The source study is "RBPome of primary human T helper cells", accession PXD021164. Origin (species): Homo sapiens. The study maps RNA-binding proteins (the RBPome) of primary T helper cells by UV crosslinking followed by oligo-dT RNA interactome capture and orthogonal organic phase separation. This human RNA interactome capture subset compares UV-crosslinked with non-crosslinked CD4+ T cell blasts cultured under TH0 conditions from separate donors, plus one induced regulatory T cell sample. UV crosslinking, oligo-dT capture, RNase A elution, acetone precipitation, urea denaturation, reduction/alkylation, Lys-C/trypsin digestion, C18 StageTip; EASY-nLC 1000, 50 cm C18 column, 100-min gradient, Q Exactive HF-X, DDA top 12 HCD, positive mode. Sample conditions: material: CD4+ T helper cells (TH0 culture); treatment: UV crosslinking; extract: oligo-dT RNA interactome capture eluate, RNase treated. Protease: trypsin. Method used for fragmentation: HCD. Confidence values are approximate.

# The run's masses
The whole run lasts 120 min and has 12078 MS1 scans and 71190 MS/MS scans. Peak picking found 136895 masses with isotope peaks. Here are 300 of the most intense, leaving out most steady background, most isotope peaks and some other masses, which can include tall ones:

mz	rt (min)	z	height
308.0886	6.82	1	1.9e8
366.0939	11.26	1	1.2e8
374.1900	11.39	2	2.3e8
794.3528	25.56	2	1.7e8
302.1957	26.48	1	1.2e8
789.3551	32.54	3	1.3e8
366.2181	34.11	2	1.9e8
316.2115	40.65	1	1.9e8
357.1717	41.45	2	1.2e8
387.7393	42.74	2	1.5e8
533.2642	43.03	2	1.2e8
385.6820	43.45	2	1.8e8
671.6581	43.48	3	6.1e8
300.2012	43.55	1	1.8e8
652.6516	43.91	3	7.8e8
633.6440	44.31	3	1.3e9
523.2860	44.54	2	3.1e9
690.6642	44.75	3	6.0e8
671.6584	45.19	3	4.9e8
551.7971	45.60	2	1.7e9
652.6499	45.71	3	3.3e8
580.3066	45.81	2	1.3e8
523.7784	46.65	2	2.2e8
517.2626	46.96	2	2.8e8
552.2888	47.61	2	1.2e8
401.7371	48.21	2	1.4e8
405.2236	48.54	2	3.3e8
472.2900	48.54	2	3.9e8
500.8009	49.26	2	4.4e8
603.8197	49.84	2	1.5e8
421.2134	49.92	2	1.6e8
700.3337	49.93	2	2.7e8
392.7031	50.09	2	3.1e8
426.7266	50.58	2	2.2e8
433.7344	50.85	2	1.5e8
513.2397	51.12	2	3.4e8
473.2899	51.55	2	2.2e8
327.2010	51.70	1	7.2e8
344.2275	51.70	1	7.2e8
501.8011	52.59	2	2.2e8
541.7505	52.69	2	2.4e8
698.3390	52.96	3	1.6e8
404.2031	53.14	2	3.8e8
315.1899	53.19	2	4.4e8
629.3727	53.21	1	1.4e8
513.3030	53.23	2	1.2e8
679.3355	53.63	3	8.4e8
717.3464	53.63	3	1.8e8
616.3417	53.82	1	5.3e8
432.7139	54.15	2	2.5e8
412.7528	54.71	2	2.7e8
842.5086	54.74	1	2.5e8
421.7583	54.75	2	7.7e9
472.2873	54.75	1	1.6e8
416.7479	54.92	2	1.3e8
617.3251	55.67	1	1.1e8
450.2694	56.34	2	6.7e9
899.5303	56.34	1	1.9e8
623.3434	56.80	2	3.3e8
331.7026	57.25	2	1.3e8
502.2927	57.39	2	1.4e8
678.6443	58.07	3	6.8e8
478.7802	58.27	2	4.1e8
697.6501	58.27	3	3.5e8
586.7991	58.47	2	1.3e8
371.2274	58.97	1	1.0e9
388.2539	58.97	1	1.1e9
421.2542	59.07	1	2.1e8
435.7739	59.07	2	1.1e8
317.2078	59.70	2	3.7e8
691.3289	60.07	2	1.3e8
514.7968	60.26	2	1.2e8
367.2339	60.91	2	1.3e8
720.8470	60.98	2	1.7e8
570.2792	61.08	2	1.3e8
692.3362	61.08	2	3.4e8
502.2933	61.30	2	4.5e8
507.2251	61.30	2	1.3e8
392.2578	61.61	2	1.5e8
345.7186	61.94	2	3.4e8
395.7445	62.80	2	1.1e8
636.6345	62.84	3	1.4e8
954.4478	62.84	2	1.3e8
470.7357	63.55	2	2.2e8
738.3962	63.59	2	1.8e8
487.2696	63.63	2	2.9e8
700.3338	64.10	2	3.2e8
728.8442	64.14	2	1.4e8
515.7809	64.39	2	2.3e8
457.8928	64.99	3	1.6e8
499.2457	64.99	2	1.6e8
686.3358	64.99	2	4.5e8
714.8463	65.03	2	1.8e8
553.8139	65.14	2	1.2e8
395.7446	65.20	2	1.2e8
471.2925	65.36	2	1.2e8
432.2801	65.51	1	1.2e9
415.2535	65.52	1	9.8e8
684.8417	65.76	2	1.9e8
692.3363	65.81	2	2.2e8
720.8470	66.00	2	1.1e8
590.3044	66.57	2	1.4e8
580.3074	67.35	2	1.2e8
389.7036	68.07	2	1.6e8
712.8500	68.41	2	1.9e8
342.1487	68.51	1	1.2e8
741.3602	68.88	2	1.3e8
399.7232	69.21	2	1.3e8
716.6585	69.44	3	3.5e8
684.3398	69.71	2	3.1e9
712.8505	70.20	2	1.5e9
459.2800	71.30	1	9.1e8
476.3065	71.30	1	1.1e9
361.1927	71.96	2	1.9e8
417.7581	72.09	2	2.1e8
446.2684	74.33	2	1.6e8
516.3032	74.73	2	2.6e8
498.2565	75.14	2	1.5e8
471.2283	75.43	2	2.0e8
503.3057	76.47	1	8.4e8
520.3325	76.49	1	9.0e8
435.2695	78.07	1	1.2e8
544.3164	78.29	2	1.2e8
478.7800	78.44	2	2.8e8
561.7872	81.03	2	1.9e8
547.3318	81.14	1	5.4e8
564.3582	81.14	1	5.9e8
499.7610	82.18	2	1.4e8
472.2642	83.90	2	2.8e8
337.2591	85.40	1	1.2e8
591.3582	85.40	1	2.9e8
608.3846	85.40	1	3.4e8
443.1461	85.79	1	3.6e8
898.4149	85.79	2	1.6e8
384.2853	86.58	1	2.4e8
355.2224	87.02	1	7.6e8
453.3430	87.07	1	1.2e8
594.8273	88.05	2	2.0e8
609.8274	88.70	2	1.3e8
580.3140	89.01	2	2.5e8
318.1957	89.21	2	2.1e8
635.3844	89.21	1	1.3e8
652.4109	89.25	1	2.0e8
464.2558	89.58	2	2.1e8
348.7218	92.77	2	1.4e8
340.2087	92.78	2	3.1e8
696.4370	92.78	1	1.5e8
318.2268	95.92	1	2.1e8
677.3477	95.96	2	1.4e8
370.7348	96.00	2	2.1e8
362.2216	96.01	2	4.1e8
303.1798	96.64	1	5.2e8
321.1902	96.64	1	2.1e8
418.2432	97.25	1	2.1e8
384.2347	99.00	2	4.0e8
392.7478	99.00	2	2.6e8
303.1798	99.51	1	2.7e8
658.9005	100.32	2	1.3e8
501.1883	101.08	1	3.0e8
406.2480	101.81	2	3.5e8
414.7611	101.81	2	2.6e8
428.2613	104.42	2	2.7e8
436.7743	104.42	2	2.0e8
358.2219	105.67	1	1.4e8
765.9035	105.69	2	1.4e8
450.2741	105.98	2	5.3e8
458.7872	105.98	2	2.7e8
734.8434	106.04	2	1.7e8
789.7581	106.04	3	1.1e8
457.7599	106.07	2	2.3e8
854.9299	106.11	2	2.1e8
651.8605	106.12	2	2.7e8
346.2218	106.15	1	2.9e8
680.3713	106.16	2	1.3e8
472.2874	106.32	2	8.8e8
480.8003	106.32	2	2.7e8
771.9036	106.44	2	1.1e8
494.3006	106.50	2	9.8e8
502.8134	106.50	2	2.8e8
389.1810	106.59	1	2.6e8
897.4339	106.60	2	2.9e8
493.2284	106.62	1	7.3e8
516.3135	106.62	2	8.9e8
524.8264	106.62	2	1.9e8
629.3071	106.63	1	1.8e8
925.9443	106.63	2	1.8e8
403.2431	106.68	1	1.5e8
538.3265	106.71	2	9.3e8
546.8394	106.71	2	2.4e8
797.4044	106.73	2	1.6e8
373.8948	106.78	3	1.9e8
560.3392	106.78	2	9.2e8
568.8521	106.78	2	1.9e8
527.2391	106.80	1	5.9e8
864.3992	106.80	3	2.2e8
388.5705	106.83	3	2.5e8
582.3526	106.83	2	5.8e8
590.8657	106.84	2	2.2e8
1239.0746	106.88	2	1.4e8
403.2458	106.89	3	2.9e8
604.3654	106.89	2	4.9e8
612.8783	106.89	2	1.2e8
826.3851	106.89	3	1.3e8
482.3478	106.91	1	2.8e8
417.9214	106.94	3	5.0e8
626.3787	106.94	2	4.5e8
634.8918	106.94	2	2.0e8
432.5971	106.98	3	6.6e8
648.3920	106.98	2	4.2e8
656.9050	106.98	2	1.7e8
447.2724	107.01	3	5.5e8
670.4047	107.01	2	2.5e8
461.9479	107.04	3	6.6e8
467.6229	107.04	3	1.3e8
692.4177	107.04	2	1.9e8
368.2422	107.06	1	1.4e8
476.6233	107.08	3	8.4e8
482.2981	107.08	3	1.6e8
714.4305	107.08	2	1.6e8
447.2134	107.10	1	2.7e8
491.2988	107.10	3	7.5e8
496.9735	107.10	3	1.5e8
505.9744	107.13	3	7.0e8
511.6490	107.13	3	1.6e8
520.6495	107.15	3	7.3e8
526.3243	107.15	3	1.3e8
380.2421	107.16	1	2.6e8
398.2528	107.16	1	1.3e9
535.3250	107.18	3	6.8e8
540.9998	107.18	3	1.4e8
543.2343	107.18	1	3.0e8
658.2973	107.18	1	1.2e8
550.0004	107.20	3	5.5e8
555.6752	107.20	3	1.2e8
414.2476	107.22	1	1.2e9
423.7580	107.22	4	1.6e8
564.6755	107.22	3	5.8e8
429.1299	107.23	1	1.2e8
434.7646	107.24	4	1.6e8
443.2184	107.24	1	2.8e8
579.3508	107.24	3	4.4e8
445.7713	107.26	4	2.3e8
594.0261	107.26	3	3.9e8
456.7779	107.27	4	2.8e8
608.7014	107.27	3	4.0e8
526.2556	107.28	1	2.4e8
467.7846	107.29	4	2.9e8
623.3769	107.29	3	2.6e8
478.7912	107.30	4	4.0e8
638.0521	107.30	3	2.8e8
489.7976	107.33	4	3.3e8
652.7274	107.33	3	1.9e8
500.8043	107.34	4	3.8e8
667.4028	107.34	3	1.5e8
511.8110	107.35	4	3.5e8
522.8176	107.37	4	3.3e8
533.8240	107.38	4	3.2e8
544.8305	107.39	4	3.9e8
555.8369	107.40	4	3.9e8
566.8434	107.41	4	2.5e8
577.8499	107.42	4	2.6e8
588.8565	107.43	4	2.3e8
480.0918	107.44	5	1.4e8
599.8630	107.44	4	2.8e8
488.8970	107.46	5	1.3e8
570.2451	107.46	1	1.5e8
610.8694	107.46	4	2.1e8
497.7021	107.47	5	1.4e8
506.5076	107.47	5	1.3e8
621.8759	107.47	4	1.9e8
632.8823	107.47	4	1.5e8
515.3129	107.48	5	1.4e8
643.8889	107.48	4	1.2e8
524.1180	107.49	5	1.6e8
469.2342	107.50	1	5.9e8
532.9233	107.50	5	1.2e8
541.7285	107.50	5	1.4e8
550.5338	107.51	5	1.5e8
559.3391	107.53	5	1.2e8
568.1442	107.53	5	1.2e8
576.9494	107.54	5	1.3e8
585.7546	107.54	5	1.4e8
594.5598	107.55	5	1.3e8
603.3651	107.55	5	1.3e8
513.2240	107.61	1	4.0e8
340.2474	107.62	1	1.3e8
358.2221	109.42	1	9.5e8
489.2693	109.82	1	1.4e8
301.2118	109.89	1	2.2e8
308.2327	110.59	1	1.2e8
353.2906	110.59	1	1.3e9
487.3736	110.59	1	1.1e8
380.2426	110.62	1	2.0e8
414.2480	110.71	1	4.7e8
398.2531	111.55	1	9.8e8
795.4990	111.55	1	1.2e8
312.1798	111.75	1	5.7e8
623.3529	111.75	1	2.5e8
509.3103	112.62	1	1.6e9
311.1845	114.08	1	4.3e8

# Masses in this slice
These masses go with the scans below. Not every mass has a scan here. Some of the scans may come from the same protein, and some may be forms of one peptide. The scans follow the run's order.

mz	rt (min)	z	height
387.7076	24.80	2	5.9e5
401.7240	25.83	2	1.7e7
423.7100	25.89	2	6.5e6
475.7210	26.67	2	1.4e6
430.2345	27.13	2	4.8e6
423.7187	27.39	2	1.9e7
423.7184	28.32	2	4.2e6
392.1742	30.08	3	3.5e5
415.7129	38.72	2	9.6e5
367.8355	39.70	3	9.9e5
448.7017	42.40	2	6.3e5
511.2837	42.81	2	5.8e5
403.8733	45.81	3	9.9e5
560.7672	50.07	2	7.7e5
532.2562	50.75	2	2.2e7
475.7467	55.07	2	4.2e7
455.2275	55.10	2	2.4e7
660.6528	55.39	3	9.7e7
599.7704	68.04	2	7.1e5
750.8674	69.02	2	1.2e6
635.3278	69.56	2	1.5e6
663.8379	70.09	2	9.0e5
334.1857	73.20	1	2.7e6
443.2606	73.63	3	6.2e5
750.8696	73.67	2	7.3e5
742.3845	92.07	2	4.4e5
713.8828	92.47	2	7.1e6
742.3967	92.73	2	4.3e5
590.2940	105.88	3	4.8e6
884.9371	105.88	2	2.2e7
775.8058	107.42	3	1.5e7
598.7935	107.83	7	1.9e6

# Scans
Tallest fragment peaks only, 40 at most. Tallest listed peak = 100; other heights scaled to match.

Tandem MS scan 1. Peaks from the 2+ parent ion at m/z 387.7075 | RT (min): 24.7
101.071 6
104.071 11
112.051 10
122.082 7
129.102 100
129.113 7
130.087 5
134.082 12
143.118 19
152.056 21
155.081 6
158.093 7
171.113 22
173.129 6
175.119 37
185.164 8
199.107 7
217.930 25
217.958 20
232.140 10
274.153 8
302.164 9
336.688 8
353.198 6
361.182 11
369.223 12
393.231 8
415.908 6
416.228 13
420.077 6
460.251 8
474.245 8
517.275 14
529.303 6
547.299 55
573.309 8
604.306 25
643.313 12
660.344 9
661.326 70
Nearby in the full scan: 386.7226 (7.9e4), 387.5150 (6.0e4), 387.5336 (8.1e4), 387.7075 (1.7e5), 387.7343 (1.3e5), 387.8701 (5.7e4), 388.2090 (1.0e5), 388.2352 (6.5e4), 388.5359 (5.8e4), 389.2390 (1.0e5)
Peak annotations: immonium R at 129.113; a2+ at 143.118; y1-NH3+ at 158.093; b2+ at 171.113; y1+ at 175.119; y2+ at 361.182; y3+ at 460.251; y4+ at 517.275; y5+ at 604.306; y6-H2O+ at 643.313; y6+ at 661.326
Candidate peptides:
* IGSGVE[+57.0215]R	0.75
* something unlisted	0.25
From: Heterogeneous nuclear ribonucleoprotein M (HNRNPM, P52272), if the peptide is right

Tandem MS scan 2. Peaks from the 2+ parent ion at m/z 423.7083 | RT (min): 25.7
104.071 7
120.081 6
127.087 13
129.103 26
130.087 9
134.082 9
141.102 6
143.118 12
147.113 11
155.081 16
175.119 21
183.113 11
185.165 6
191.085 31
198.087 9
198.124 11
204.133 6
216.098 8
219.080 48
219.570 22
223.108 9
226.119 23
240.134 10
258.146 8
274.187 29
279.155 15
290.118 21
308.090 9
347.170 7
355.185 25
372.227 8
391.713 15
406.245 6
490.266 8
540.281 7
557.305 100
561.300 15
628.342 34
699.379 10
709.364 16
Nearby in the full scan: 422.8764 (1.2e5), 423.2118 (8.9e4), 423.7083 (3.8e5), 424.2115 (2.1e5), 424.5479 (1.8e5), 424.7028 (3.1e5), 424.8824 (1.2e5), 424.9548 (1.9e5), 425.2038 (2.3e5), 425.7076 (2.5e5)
Peak annotations: b2-CH4SO+ at 155.081; y1+ at 175.119; a2+ at 191.085; b2+ at 219.080; b3-CH4SO+ at 226.119; int(AAP) at 240.134; y4++ at 279.155; b3+ at 290.118; y2+ at 347.170; precursor-CH4SO++ at 391.713; y4-NH3+ at 540.281; y4+ at 557.305; y5+ at 628.342; y6+ at 699.379
Candidate peptides:
* M[+15.9949]AAPID[+57.0215]R	0.90
From: Heterogeneous nuclear ribonucleoprotein M (HNRNPM, P52272)

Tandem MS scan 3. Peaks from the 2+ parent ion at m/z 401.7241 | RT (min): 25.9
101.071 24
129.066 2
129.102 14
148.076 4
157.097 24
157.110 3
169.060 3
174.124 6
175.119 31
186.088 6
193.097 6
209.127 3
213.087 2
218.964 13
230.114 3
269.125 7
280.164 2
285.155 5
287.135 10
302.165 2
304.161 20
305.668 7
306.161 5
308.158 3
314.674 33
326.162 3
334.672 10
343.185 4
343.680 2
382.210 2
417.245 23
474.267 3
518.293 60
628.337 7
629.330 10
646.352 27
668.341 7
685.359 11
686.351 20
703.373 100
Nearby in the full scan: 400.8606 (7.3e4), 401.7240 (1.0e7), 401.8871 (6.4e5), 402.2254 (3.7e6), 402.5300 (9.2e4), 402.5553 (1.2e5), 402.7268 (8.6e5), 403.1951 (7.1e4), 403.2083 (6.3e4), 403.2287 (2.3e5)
Peak annotations: immonium Q at 101.071; a2+ at 129.102; b2+ at 157.097; y1-H2O+ at 157.110; y1+ at 175.119; int(GQ) at 186.088; int(QT) at 230.114; b3+ at 285.155; y2-NH3+ at 287.135; y2+ at 304.161; y5-H2O++ at 314.674; y6-H2O++ at 343.185; y6-NH3++ at 343.680; y3+ at 417.245; y4+ at 518.293; y5-NH3+ at 629.330; y5+ at 646.352; y6-H2O+ at 685.359; y6-NH3+ at 686.351; y6+ at 703.373
Candidate peptides:
* VGQTIER	0.99
From: Heterogeneous nuclear ribonucleoprotein M (HNRNPM, P52272)

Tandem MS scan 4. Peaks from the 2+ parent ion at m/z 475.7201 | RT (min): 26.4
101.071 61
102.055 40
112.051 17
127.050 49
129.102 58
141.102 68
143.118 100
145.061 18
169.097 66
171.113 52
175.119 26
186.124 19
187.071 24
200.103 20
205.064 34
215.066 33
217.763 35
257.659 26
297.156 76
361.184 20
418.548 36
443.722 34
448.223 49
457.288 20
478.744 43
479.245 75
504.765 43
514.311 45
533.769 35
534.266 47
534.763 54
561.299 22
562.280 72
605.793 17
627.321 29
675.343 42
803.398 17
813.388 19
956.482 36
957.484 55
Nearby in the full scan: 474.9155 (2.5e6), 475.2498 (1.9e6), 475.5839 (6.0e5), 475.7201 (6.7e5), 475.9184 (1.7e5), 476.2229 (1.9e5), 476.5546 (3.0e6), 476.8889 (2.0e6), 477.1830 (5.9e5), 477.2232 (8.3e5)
Peak annotations: y1+ at 175.119; b2+ at 205.064; y2+ at 361.184; precursor-CH4SO++ at 443.722; y4+ at 561.299; y5+ at 675.343; y7+ at 803.398
Candidate peptides:
* M[+15.9949]GANSLE[+57.0215]R	0.40
* something unlisted	0.60
From: Heterogeneous nuclear ribonucleoprotein M (HNRNPM, P52272), if the peptide is right

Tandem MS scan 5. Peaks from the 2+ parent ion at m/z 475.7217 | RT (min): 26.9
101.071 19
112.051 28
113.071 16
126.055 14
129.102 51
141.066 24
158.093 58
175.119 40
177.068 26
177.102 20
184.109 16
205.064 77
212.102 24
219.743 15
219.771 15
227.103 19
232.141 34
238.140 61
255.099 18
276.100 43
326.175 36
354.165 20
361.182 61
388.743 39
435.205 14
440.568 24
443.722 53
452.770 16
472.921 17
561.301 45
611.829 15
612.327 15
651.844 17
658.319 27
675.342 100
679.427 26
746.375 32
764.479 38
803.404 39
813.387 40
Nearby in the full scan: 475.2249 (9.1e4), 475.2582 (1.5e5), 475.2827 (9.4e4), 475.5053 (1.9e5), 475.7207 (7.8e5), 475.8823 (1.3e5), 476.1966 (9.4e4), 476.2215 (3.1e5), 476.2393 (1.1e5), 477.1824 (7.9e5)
Peak annotations: b2-CH4SO+ at 141.066; y1-NH3+ at 158.093; y1+ at 175.119; a2+ at 177.068; b2+ at 205.064; b3-CH4SO+ at 212.102; b3+ at 276.100; y2+ at 361.182; precursor-CH4SO++ at 443.722; y4+ at 561.301; y5-NH3+ at 658.319; y5+ at 675.342; y6+ at 746.375; y7+ at 803.404
Candidate peptides:
* M[+15.9949]GANSLE[+57.0215]R	0.75
* something unlisted	0.25
From: Heterogeneous nuclear ribonucleoprotein M (HNRNPM, P52272), if the peptide is right

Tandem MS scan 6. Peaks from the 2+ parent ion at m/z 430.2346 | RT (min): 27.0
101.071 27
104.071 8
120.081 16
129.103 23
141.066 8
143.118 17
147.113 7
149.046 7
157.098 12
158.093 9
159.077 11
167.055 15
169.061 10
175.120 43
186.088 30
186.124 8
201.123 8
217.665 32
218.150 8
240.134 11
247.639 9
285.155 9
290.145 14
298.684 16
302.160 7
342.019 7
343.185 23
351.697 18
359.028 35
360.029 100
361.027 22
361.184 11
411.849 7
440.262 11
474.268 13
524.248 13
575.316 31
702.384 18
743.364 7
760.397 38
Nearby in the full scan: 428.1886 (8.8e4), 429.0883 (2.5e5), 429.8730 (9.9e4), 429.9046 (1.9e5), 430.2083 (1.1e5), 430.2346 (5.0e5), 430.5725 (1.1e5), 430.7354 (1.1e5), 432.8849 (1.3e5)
Compared with scan 3, the neutral mass is about 57.02 Da heavier. Shared peaks include scan 3's b2+, b3+ and y1+. Moved by the same mass: scan 3's y2+ to 361.184, y3+ to 474.268, y4+ to 575.316, y6+ to 760.397.
Peak annotations: immonium Q at 101.071; a2+ at 129.103; b2+ at 157.098; y1-NH3+ at 158.093; y1+ at 175.120; b3+ at 285.155; y5-H2O++ at 343.185; y2+ at 361.184; y3+ at 474.268; y4+ at 575.316; y6-NH3+ at 743.364; y6+ at 760.397
Candidate peptides:
* VGQTIE[+57.0215]R	0.90
From: Heterogeneous nuclear ribonucleoprotein M (HNRNPM, P52272)

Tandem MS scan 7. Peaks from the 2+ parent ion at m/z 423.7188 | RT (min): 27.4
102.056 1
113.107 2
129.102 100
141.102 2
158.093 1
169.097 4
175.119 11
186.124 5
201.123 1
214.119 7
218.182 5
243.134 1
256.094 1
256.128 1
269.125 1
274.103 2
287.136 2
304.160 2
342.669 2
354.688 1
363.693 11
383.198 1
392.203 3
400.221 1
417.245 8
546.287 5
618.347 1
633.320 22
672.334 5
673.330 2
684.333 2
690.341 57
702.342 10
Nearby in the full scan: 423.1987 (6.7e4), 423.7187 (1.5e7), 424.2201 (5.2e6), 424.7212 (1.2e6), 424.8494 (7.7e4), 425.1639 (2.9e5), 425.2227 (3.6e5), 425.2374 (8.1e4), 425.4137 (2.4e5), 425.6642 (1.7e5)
Peak annotations: immonium E at 102.056; a1+ at 129.102; y1-NH3+ at 158.093; y1+ at 175.119; a2+ at 186.124; b2+ at 214.119; int(EI) at 243.134; int(GSE-H2O) at 256.094; int(GSE) at 274.103; y2-NH3+ at 287.136; y2+ at 304.160; y3-NH3+ at 400.221; y3+ at 417.245; y4+ at 546.287; y5+ at 633.320; y6-H2O+ at 672.334; y6+ at 690.341
Candidate peptides:
* [+57.0215]-VGSEIER	0.85
* something unlisted	0.15
From: Heterogeneous nuclear ribonucleoprotein M (HNRNPM, P52272)

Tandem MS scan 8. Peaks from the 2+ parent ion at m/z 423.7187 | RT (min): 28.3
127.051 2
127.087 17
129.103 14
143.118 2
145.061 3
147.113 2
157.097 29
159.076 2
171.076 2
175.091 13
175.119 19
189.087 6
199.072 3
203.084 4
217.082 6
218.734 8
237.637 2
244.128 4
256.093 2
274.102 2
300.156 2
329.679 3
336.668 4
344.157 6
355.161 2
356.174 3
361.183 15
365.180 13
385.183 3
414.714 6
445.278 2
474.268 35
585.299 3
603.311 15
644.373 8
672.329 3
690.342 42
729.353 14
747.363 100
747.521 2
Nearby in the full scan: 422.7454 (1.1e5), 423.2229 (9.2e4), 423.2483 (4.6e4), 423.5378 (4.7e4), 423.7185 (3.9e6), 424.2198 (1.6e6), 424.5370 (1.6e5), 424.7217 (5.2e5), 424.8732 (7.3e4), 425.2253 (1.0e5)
Peak annotations: int(GS-H2O) at 127.051; a2+ at 129.103; int(GS) at 145.061; b2+ at 157.097; y1+ at 175.119; int(SE-CO) at 189.087; int(SE-H2O) at 199.072; int(SE) at 217.082; b3+ at 244.128; int(GSE-H2O) at 256.093; int(GSE) at 274.102; int(IE[+57.0215]) at 300.156; y5-H2O++ at 336.668; y2-NH3+ at 344.157; b4-H2O+ at 355.161; y2+ at 361.183; y6-H2O++ at 365.180; precursor-H2O++ at 414.714; y3+ at 474.268; y4-H2O+ at 585.299; y4+ at 603.311; y5+ at 690.342; y6-H2O+ at 729.353; y6+ at 747.363
Candidate peptides:
* VGSEIE[+57.0215]R	0.90
From: Heterogeneous nuclear ribonucleoprotein M (HNRNPM, P52272)

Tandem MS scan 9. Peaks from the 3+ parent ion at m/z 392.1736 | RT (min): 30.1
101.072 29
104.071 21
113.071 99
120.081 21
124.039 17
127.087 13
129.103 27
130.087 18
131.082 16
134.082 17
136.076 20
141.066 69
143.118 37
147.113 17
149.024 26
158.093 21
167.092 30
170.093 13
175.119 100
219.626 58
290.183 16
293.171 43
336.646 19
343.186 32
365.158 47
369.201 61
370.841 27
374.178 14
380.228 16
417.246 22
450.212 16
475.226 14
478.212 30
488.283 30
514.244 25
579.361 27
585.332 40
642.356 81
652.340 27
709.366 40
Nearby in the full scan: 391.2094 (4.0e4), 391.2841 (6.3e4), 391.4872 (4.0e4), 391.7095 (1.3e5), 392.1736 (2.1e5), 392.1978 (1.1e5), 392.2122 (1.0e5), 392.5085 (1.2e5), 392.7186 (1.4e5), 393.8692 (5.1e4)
Peak annotations: b2-CH4SO+ at 141.066; y1-NH3+ at 158.093; y1+ at 175.119; y5++ at 336.646; y6++ at 365.158; precursor-CH4SO+++ at 370.841; y8++ at 450.212; y4+ at 478.212; y10++ at 514.244
Candidate peptides:
* M[+15.9949]GAGLGH[+57.0215]GMDR	0.70
* something unlisted	0.30
From: Heterogeneous nuclear ribonucleoprotein M (HNRNPM, P52272), if the peptide is right

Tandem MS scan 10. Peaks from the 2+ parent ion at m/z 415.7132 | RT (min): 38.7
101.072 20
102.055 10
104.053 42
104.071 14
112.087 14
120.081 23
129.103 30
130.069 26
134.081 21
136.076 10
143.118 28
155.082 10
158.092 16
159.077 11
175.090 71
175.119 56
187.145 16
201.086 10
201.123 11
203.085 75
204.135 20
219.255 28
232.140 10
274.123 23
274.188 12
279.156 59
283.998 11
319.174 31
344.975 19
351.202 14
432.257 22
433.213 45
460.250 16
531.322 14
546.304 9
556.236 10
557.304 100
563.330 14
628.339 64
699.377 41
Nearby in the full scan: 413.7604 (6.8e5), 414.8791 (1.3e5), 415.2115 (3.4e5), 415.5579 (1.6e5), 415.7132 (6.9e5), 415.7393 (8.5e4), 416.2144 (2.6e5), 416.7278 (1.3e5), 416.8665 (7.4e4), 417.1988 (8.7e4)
Against scan 2, the neutral mass is about 15.99 Da lighter. Recurring here: scan 2's y1+, y4+, y4++, y5+ and y6+. Shifted by that mass: scan 2's b2+ to 203.085, b3+ to 274.123.
Peak annotations: immonium M at 104.053; immonium R-NH3 at 112.087; y1-NH3+ at 158.092; a2+ at 175.090; y1+ at 175.119; b2+ at 203.085; b3+ at 274.123; y4++ at 279.156; y3+ at 460.250; y4+ at 557.304; y5+ at 628.339; y6+ at 699.377
Candidate peptides:
* MAAPID[+57.0215]R	0.75
* something unlisted	0.25
From: Heterogeneous nuclear ribonucleoprotein M (HNRNPM, P52272), if the peptide is right

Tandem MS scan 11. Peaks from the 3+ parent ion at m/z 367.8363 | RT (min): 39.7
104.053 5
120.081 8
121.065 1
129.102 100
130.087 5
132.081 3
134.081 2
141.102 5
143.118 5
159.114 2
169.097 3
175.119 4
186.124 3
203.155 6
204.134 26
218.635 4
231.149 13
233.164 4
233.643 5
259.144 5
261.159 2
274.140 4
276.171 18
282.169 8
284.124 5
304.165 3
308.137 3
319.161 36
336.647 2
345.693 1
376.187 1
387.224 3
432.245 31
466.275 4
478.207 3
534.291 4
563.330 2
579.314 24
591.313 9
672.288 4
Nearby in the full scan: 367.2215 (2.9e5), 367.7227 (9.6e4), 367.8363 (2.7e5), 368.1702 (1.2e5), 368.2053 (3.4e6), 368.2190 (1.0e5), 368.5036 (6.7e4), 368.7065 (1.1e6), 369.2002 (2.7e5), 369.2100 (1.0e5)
Peak annotations: immonium M at 104.053; y1+ at 175.119; y5++ at 308.137; y6++ at 336.647; y4+ at 478.207; y6+ at 672.288
Candidate peptides:
* MGAGLGHGMDR	0.90
From: Heterogeneous nuclear ribonucleoprotein M (HNRNPM, P52272)

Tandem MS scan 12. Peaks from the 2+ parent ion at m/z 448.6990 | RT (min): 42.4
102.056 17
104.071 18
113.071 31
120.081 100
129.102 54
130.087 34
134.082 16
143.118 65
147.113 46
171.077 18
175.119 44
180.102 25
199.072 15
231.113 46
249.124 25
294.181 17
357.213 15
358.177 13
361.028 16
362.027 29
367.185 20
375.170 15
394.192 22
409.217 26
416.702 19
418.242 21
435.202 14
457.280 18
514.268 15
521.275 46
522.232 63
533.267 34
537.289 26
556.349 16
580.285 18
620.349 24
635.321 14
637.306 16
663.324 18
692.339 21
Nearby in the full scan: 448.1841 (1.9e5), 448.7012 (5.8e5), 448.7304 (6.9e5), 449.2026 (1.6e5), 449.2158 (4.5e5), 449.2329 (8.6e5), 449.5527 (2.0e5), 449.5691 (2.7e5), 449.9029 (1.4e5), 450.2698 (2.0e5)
Peak annotations: immonium E at 102.056; y1+ at 175.119; b3+ at 375.170; precursor-CH4SO++ at 416.702; y3+ at 435.202; y4+ at 522.232; y5+ at 635.321; y6+ at 692.339
Candidate peptides:
* [+57.0215]-M[+15.9949]GLSMER	0.90
From: Heterogeneous nuclear ribonucleoprotein M (HNRNPM, P52272)

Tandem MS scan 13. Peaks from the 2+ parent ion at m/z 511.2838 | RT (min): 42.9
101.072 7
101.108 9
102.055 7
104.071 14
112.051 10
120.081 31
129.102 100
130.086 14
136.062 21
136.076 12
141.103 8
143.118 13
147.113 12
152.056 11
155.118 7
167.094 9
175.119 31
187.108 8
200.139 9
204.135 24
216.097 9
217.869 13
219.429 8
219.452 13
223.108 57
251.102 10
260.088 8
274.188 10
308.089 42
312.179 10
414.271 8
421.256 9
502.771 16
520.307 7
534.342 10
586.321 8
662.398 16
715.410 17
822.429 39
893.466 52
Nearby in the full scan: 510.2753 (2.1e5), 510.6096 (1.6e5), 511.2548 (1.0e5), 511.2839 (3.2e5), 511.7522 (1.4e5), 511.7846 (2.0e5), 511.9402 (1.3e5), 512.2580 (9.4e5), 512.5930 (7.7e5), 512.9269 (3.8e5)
Peak annotations: immonium Q at 101.072; a1+ at 101.108; immonium F at 120.081; y1+ at 175.119; b2+ at 200.139; y2+ at 274.188; y3+ at 421.256; precursor-NH3++ at 502.771; y4+ at 534.342; y5+ at 662.398; y6+ at 822.429; y7+ at 893.466
Candidate peptides:
* KAC[+57.0215]QIFVR	0.99
From: Heterogeneous nuclear ribonucleoprotein M (HNRNPM, P52272)

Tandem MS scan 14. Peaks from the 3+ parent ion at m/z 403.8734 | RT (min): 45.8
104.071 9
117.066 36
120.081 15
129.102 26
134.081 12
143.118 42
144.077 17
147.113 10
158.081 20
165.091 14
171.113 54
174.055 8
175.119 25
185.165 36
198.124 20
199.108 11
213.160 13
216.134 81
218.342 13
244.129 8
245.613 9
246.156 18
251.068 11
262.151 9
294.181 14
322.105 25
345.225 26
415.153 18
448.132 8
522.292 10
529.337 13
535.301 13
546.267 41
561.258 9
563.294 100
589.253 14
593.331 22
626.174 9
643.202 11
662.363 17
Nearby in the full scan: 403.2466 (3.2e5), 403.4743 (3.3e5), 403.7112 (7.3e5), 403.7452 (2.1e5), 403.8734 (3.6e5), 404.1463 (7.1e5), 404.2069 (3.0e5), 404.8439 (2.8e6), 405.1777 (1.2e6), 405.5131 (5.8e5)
Peak annotations: a1+ at 117.066; immonium F at 120.081; y1-H2O+ at 129.102; y1+ at 147.113; y2+ at 294.181; y4+ at 522.292; a5+ at 561.258; b5+ at 589.253
Candidate peptides:
* [+57.0215]-SRGC[+57.0215]AVVEFK	0.25
* something unlisted	0.75
From: Heterogeneous nuclear ribonucleoprotein M (HNRNPM, P52272), if the peptide is right

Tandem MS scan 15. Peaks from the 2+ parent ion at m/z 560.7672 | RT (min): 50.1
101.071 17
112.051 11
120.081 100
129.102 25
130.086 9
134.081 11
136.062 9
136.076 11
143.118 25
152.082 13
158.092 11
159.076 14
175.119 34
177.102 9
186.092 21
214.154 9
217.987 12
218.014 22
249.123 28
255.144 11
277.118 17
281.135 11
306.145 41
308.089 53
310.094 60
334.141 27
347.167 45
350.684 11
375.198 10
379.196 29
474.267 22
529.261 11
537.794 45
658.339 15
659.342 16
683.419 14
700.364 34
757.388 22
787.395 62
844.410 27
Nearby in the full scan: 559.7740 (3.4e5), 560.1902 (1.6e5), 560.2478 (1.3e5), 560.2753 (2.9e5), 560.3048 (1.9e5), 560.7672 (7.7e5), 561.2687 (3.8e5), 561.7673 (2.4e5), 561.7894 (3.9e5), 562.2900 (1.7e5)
Peak annotations: immonium F at 120.081; y1-NH3+ at 158.092; y1+ at 175.119; a2+ at 306.145; b2+ at 334.141; y6++ at 350.684; y3+ at 375.198; y4+ at 474.267; y6+ at 700.364; y7+ at 787.395
Candidate peptides:
* FE[+57.0215]SPEVAER	0.45
* [+57.0215]-FESPEVAER	0.25
* something unlisted	0.30
The peaks do not settle the modification site.
From: Heterogeneous nuclear ribonucleoprotein M (HNRNPM, P52272), if the peptide is right

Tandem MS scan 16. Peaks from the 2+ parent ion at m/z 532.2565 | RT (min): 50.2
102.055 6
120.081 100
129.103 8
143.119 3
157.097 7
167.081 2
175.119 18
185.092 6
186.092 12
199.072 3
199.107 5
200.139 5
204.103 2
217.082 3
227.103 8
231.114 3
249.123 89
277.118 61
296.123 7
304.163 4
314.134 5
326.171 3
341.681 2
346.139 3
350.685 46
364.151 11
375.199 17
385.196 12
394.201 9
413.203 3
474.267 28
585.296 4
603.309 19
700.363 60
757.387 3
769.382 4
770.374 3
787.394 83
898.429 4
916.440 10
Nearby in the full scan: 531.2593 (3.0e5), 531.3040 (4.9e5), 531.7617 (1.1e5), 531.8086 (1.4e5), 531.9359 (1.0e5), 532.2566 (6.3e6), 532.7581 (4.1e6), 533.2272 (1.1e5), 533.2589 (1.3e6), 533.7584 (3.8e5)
Peak annotations: immonium E at 102.055; immonium F at 120.081; int(SP-CO) at 157.097; int(SP-H2O) at 167.081; y1+ at 175.119; int(SP) at 185.092; int(ES-H2O) at 199.072; int(PE-CO) at 199.107; int(ES) at 217.082; int(PE) at 227.103; a2+ at 249.123; b2+ at 277.118; int(ESP-H2O) at 296.123; y2+ at 304.163; int(ESP) at 314.134; int(PEV) at 326.171; y6-H2O++ at 341.681; b3-H2O+ at 346.139; y6++ at 350.685; b3+ at 364.151; y3+ at 375.199; y7-H2O++ at 385.196; y7++ at 394.201; int(SPEV) at 413.203; y4+ at 474.267; y5-H2O+ at 585.296; y5+ at 603.309; y6+ at 700.363; y7-H2O+ at 769.382; y7-NH3+ at 770.374; y7+ at 787.394; y8-H2O+ at 898.429; y8+ at 916.440
Candidate peptides:
* FESPEVAER	0.99
From: Heterogeneous nuclear ribonucleoprotein M (HNRNPM, P52272)

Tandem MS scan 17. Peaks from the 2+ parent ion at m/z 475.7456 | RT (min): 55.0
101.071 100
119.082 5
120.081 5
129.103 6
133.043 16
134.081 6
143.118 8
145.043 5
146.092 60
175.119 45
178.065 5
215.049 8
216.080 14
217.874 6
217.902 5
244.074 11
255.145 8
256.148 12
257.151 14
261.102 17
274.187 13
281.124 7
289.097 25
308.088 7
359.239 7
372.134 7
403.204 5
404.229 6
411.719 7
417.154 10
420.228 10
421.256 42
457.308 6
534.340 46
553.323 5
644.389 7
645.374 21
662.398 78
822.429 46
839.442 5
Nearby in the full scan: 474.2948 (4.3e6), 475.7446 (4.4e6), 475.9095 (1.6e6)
Relative to scan 13, this peptide measures about 71.08 Da lighter. Shared peaks include that scan's y1+, y2+, y3+, y4+, y5+ and y6+.
Peak annotations: a1+ at 101.071; immonium F at 120.081; immonium C(cam) at 133.043; y1+ at 175.119; a2+ at 261.102; y2+ at 274.187; b2+ at 289.097; y6-NH3++ at 403.204; y3-NH3+ at 404.229; y6++ at 411.719; b3+ at 417.154; y3+ at 421.256; y4+ at 534.340; y5-NH3+ at 645.374; y5+ at 662.398; y6+ at 822.429
Candidate peptides:
* [+57.0215]-AC[+57.0215]QIFVR	0.85
* something unlisted	0.15
From: Heterogeneous nuclear ribonucleoprotein M (HNRNPM, P52272)

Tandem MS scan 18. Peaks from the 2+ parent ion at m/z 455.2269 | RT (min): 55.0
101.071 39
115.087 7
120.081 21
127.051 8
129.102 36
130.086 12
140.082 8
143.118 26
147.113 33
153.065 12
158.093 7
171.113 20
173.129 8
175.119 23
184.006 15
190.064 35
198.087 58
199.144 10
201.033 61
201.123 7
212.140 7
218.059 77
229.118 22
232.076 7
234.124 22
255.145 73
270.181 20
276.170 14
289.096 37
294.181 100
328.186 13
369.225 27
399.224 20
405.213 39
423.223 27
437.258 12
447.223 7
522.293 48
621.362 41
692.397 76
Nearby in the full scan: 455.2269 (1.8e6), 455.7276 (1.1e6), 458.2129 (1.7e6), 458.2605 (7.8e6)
Peak annotations: immonium F at 120.081; y1-H2O+ at 129.102; y1-NH3+ at 130.086; int(AV-CO) at 143.118; y1+ at 147.113; int(AV) at 171.113; a2+ at 190.064; int(VV) at 199.144; int(VE-CO) at 201.123; b2+ at 218.059; int(VE) at 229.118; int(C[+57.0215]A) at 232.076; int(AVV) at 270.181; y2-H2O+ at 276.170; b3+ at 289.096; y2+ at 294.181; int(VVE) at 328.186; int(AVVE) at 399.224; y3-H2O+ at 405.213; y3+ at 423.223; y4+ at 522.293; y5+ at 621.362; y6+ at 692.397
Candidate peptides:
* GC[+57.0215]AVVEFK	0.99
From: Heterogeneous nuclear ribonucleoprotein M (HNRNPM, P52272)

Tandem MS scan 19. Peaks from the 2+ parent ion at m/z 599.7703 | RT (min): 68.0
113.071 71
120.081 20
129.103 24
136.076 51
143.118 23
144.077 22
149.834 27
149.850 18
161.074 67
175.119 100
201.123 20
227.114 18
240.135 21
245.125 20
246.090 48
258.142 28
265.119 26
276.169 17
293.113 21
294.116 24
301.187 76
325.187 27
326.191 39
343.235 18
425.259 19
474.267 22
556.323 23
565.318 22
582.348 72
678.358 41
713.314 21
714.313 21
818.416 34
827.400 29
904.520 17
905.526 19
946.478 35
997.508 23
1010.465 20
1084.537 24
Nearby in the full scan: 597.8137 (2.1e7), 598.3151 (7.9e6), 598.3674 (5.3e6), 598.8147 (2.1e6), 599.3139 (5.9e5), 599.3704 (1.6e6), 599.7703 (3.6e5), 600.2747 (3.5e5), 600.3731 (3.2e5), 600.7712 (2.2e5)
Peak annotations: immonium F at 120.081; a1+ at 161.074; y1+ at 175.119; b2+ at 246.090; y4+ at 474.267; y6+ at 678.358; y8-CH4SO+ at 818.416; y10-CH4SO+ at 946.478; y10+ at 1010.465
Candidate peptides:
* [+57.0215]-MGAGM[+15.9949]GFGLER	0.85
* something unlisted	0.15
From: Heterogeneous nuclear ribonucleoprotein M (HNRNPM, P52272)

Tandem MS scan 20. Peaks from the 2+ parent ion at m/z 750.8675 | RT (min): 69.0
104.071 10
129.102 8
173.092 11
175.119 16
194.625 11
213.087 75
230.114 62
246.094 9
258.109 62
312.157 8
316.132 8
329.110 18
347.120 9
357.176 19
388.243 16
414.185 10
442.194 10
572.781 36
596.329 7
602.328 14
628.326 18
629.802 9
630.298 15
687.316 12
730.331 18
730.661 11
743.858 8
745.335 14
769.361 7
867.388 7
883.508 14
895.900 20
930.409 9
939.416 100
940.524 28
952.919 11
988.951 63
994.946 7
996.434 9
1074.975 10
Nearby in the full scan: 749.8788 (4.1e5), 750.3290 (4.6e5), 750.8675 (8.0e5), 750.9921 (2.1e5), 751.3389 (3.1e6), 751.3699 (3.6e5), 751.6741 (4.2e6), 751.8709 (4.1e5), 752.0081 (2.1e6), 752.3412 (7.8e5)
Peak annotations: y1+ at 175.119; b2+ at 246.094; b4+ at 414.185; y13-CH4SO++ at 596.329; y6+ at 602.328; y13++ at 628.326; y9+ at 883.508; y10+ at 940.524
Candidate peptides:
* [+57.0215]-MGPAM[+15.9949]GPALGAGIER	0.40
* something unlisted	0.60
From: Heterogeneous nuclear ribonucleoprotein M (HNRNPM, P52272), if the peptide is right

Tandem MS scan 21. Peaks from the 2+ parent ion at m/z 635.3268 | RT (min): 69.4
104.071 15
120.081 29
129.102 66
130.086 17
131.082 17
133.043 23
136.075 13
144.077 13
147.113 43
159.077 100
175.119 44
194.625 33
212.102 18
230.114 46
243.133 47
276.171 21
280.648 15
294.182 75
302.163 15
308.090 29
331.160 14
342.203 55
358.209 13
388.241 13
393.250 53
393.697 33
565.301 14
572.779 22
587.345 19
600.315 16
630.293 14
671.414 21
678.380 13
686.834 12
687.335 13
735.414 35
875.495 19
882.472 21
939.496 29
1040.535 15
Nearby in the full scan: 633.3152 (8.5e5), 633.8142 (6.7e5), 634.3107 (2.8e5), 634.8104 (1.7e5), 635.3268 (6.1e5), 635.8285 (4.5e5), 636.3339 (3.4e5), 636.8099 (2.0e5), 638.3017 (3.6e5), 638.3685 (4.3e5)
Peak annotations: immonium F at 120.081; y1-H2O+ at 129.102; y1-NH3+ at 130.086; a2+ at 131.082; y1+ at 147.113; b2+ at 159.077; b3-H2O+ at 212.102; b3+ at 230.114; b4+ at 331.160; y5+ at 565.301; y6+ at 678.380; b8-H2O+ at 687.335; y7+ at 735.414; y9-CH4SO+ at 875.495; y8+ at 882.472; y9+ at 939.496; y10+ at 1040.535
Candidate peptides:
* TGATGFGLTM[+15.9949]AVK	0.99
From: Isoform 3 of Zinc finger CCCH-type antiviral protein 1 (ZC3HAV1, Q7Z2W4-3)

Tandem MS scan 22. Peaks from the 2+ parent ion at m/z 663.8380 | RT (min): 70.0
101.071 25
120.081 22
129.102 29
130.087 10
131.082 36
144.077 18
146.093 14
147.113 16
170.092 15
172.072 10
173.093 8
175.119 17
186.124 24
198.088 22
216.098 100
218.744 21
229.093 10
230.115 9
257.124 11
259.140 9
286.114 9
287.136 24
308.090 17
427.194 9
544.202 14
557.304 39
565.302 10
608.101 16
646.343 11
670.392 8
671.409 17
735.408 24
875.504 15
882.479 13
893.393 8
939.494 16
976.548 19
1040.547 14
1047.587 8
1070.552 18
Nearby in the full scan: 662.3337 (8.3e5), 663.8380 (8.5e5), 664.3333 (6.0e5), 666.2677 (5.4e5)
Compared with scan 21, the neutral mass is about 57.02 Da heavier. The peaks in common include that scan's y1+, y5+, y7+, y8+, y9+ and y10+. Moved by the same mass: scan 21's b2+ to 216.098, b3+ to 287.136.
Peak annotations: immonium F at 120.081; y1-H2O+ at 129.102; y1-NH3+ at 130.087; a1+ at 131.082; y1+ at 147.113; int(AT) at 173.093; b2-H2O+ at 198.088; b2+ at 216.098; int(GAT) at 230.115; a3+ at 259.140; b3+ at 287.136; b5-H2O+ at 427.194; y5+ at 565.302; y7-CH4SO+ at 671.409; y7+ at 735.408; y9-CH4SO+ at 875.504; y8+ at 882.479; y9+ at 939.494; y10-CH4SO+ at 976.548; y10+ at 1040.547; y11-CH4SO+ at 1047.587
Candidate peptides:
* [+57.0215]-TGATGFGLTM[+15.9949]AVK	0.70
* something unlisted	0.30
From: Isoform 3 of Zinc finger CCCH-type antiviral protein 1 (ZC3HAV1, Q7Z2W4-3), if the peptide is right

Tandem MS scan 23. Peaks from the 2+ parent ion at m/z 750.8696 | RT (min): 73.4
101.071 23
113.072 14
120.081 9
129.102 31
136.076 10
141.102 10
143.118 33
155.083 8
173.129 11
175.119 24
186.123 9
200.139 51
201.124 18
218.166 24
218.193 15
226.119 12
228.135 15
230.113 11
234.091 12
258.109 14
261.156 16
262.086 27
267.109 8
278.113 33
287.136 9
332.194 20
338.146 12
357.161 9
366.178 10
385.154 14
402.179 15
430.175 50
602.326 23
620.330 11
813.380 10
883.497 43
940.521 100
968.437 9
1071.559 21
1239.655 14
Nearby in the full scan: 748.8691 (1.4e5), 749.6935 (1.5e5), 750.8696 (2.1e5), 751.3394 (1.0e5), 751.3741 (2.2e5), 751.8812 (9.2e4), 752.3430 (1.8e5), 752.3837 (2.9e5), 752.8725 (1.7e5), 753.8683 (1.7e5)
Peak annotations: int(GP) at 155.083; y1+ at 175.119; int(GPA) at 226.119; a2+ at 234.091; b2+ at 262.086; y2-NH3+ at 287.136; int(GPAM) at 357.161; b4-CH4SO+ at 366.178; a4+ at 402.179; b4+ at 430.175; y6+ at 602.326; y13++ at 620.330; y9+ at 883.497; y10+ at 940.521; y11+ at 1071.559; y13+ at 1239.655
Candidate peptides:
* [+57.0215]-M[+15.9949]GPAMGPALGAGIER	0.40
* something unlisted	0.60
From: Heterogeneous nuclear ribonucleoprotein M (HNRNPM, P52272), if the peptide is right

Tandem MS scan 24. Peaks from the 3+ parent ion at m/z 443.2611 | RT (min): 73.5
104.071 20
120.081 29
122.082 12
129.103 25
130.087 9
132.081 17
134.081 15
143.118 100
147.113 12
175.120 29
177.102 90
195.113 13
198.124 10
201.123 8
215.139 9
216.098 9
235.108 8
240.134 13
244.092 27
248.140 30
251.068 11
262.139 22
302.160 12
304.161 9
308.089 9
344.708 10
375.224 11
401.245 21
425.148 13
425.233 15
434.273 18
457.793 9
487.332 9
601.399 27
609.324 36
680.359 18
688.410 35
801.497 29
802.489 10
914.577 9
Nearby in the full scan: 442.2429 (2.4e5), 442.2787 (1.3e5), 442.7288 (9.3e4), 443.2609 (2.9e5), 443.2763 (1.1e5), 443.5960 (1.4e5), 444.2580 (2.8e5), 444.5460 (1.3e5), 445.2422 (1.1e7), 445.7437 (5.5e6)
Peak annotations: a1+ at 143.118; y1+ at 175.120; y6++ at 344.708; y7++ at 401.245; y8++ at 457.793; y4+ at 487.332; y6+ at 688.410; y7+ at 801.497; y8+ at 914.577
Candidate peptides:
* [+57.0215]-INEILSNALKR	0.55
* INE[+57.0215]ILSNALKR	0.15
* something unlisted	0.30
The peaks do not settle the modification site.
From: Heterogeneous nuclear ribonucleoprotein M (HNRNPM, P52272), if the peptide is right

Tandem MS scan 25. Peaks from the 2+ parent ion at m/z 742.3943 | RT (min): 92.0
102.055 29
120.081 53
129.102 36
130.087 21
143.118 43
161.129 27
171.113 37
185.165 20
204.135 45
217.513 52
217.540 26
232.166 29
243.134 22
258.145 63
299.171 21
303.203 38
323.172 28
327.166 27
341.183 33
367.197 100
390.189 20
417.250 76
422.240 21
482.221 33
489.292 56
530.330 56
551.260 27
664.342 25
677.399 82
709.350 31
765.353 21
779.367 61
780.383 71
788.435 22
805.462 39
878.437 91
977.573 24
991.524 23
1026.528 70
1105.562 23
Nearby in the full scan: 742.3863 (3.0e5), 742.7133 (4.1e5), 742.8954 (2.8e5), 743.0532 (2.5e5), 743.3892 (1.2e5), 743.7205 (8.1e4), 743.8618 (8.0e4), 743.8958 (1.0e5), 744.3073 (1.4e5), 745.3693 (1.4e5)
Peak annotations: no assignments
Candidate peptides: no confident match

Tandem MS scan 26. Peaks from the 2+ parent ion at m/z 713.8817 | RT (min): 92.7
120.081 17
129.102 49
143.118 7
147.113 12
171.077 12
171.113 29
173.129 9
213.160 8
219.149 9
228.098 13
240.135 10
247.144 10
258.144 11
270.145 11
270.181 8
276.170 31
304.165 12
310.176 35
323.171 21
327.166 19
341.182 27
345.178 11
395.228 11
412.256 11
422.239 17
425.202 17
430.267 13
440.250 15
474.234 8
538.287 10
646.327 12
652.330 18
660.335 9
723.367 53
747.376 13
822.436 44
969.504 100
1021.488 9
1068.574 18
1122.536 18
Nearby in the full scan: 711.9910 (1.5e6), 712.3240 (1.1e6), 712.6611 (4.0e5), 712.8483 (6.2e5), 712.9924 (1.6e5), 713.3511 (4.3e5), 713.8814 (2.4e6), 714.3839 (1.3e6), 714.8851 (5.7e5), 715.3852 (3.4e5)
Peak annotations: immonium F at 120.081; y1-H2O+ at 129.102; a2+ at 143.118; y1+ at 147.113; b2+ at 171.113; int(VF-CO) at 219.149; b3-H2O+ at 240.135; int(VF) at 247.144; b3+ at 258.144; y2+ at 310.176; b4-H2O+ at 341.182; int(GSTV) at 345.178; y3+ at 425.202; b5-H2O+ at 440.250; y4+ at 538.287; y5+ at 652.330; y6+ at 723.367; y7+ at 822.436; y8+ at 969.504; y9+ at 1068.574
Candidate peptides:
* LGSTVFVANLDYK	0.99
From: Heterogeneous nuclear ribonucleoprotein M (HNRNPM, P52272)

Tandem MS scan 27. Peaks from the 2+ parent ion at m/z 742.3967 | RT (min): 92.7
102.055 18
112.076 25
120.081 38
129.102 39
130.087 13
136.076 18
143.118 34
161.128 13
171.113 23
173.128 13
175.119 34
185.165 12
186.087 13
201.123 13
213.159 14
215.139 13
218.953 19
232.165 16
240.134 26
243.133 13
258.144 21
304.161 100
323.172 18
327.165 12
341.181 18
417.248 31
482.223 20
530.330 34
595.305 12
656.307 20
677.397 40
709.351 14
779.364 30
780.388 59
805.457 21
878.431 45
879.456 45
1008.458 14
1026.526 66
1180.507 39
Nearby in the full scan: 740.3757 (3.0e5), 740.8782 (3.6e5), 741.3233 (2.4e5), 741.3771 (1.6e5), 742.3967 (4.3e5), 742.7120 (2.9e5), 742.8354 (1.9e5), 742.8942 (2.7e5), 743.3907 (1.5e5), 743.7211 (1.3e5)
Peak annotations: immonium F at 120.081; y1-H2O+ at 129.102; y1-NH3+ at 130.087; immonium Y at 136.076; a2+ at 143.118; b2+ at 171.113; b3-H2O+ at 240.134; b3+ at 258.144; b4-H2O+ at 341.181; int(VFVA) at 417.248; y3+ at 482.223; y4+ at 595.305; y5+ at 709.351; y6+ at 780.388; y7+ at 879.456; y8+ at 1026.526
Candidate peptides:
* LGSTVFVANLD[+57.0215]YK	0.40
* something unlisted	0.60
From: Heterogeneous nuclear ribonucleoprotein M (HNRNPM, P52272), if the peptide is right

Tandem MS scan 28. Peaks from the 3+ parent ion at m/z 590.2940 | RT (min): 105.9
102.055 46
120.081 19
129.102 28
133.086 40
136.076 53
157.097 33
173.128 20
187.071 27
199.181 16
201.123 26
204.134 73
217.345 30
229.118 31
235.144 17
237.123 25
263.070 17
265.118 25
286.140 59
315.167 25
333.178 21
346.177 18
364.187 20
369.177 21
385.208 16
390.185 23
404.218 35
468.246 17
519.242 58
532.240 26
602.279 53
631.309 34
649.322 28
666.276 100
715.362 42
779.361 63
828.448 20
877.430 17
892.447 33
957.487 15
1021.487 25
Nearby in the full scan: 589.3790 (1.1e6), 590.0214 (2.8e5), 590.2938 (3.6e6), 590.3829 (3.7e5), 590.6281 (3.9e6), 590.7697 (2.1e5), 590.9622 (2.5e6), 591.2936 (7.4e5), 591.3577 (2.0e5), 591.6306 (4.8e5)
Peak annotations: immonium E at 102.055; a2+ at 129.102; immonium Y at 136.076; b2+ at 157.097; int(VT-CO) at 173.128; int(GE) at 187.071; int(VT) at 201.123; y2+ at 204.134; int(EV) at 229.118; int(TY-CO) at 237.123; int(M[+15.9949]D) at 263.070; int(TY) at 265.118; b3+ at 286.140; y3-H2O+ at 315.167; y3+ at 333.178; int(VTY-H2O) at 346.177; int(VTY) at 364.187; b4+ at 385.208; y7++ at 390.185; y4+ at 404.218; b5-H2O+ at 468.246; y5+ at 519.242; y6-CH4SO+ at 602.279; b6-H2O+ at 631.309; b6+ at 649.322; y6+ at 666.276; y7-CH4SO+ at 715.362; y7+ at 779.361; y8-CH4SO+ at 828.448; b8+ at 877.430; y8+ at 892.447; y9-CH4SO+ at 957.487; y9+ at 1021.487
Candidate peptides:
* VGEVTYVELLM[+15.9949]DAEGK	0.99
From: Heterogeneous nuclear ribonucleoprotein M (HNRNPM, P52272)

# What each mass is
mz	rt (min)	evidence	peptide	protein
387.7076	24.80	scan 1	IGSGVE[+57.0215]R (uncertain)	HNRNPM, if the peptide is right
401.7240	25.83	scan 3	VGQTIER	HNRNPM
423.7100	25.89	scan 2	M[+15.9949]AAPID[+57.0215]R	HNRNPM
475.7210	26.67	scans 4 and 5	M[+15.9949]GANSLE[+57.0215]R (uncertain)	HNRNPM, if the peptide is right
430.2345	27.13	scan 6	VGQTIE[+57.0215]R	HNRNPM
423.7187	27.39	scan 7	[+57.0215]-VGSEIER	HNRNPM
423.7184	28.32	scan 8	VGSEIE[+57.0215]R	HNRNPM
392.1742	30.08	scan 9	M[+15.9949]GAGLGH[+57.0215]GMDR (uncertain)	HNRNPM, if the peptide is right
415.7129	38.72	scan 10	MAAPID[+57.0215]R (uncertain)	HNRNPM, if the peptide is right
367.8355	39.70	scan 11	MGAGLGHGMDR	HNRNPM
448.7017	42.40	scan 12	[+57.0215]-M[+15.9949]GLSMER	HNRNPM
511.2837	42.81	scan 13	KAC[+57.0215]QIFVR	HNRNPM
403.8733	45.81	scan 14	[+57.0215]-SRGC[+57.0215]AVVEFK (only a guess)	HNRNPM, if the peptide is right
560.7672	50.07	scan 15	FE[+57.0215]SPEVAER (only a guess)	HNRNPM, if the peptide is right
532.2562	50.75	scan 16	FESPEVAER	HNRNPM
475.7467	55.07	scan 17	[+57.0215]-AC[+57.0215]QIFVR	HNRNPM
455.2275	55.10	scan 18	GC[+57.0215]AVVEFK	HNRNPM
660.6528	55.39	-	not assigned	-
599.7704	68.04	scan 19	[+57.0215]-MGAGM[+15.9949]GFGLER	HNRNPM
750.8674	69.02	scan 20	[+57.0215]-MGPAM[+15.9949]GPALGAGIER (only a guess)	HNRNPM, if the peptide is right
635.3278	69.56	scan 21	TGATGFGLTM[+15.9949]AVK	ZC3HAV1
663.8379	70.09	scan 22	[+57.0215]-TGATGFGLTM[+15.9949]AVK (uncertain)	ZC3HAV1, if the peptide is right
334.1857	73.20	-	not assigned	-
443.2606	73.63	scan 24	[+57.0215]-INEILSNALKR (uncertain)	HNRNPM, if the peptide is right
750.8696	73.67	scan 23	[+57.0215]-M[+15.9949]GPAMGPALGAGIER (only a guess)	HNRNPM, if the peptide is right
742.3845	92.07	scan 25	not assigned	-
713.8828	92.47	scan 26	LGSTVFVANLDYK	HNRNPM
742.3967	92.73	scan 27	LGSTVFVANLD[+57.0215]YK (only a guess)	HNRNPM, if the peptide is right
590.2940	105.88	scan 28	VGEVTYVELLM[+15.9949]DAEGK	HNRNPM
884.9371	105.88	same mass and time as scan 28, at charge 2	VGEVTYVELLM[+15.9949]DAEGK	HNRNPM
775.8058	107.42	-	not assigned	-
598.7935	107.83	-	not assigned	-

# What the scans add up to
- Scans 2, 3, 6, 7, 8, 11, 12, 13, 16, 17, 18, 19, 26 and 28: 12 peptides of Heterogeneous nuclear ribonucleoprotein M (HNRNPM, P52272). These scans cover residues 95-110, 113-120, 202-214, 419-436, 486-510, 525-531, 651-658 and 699-707 of its 730 residues. Scans 1, 4, 5, 9, 10, 14, 15, 20, 23, 24 and 27 may belong here too.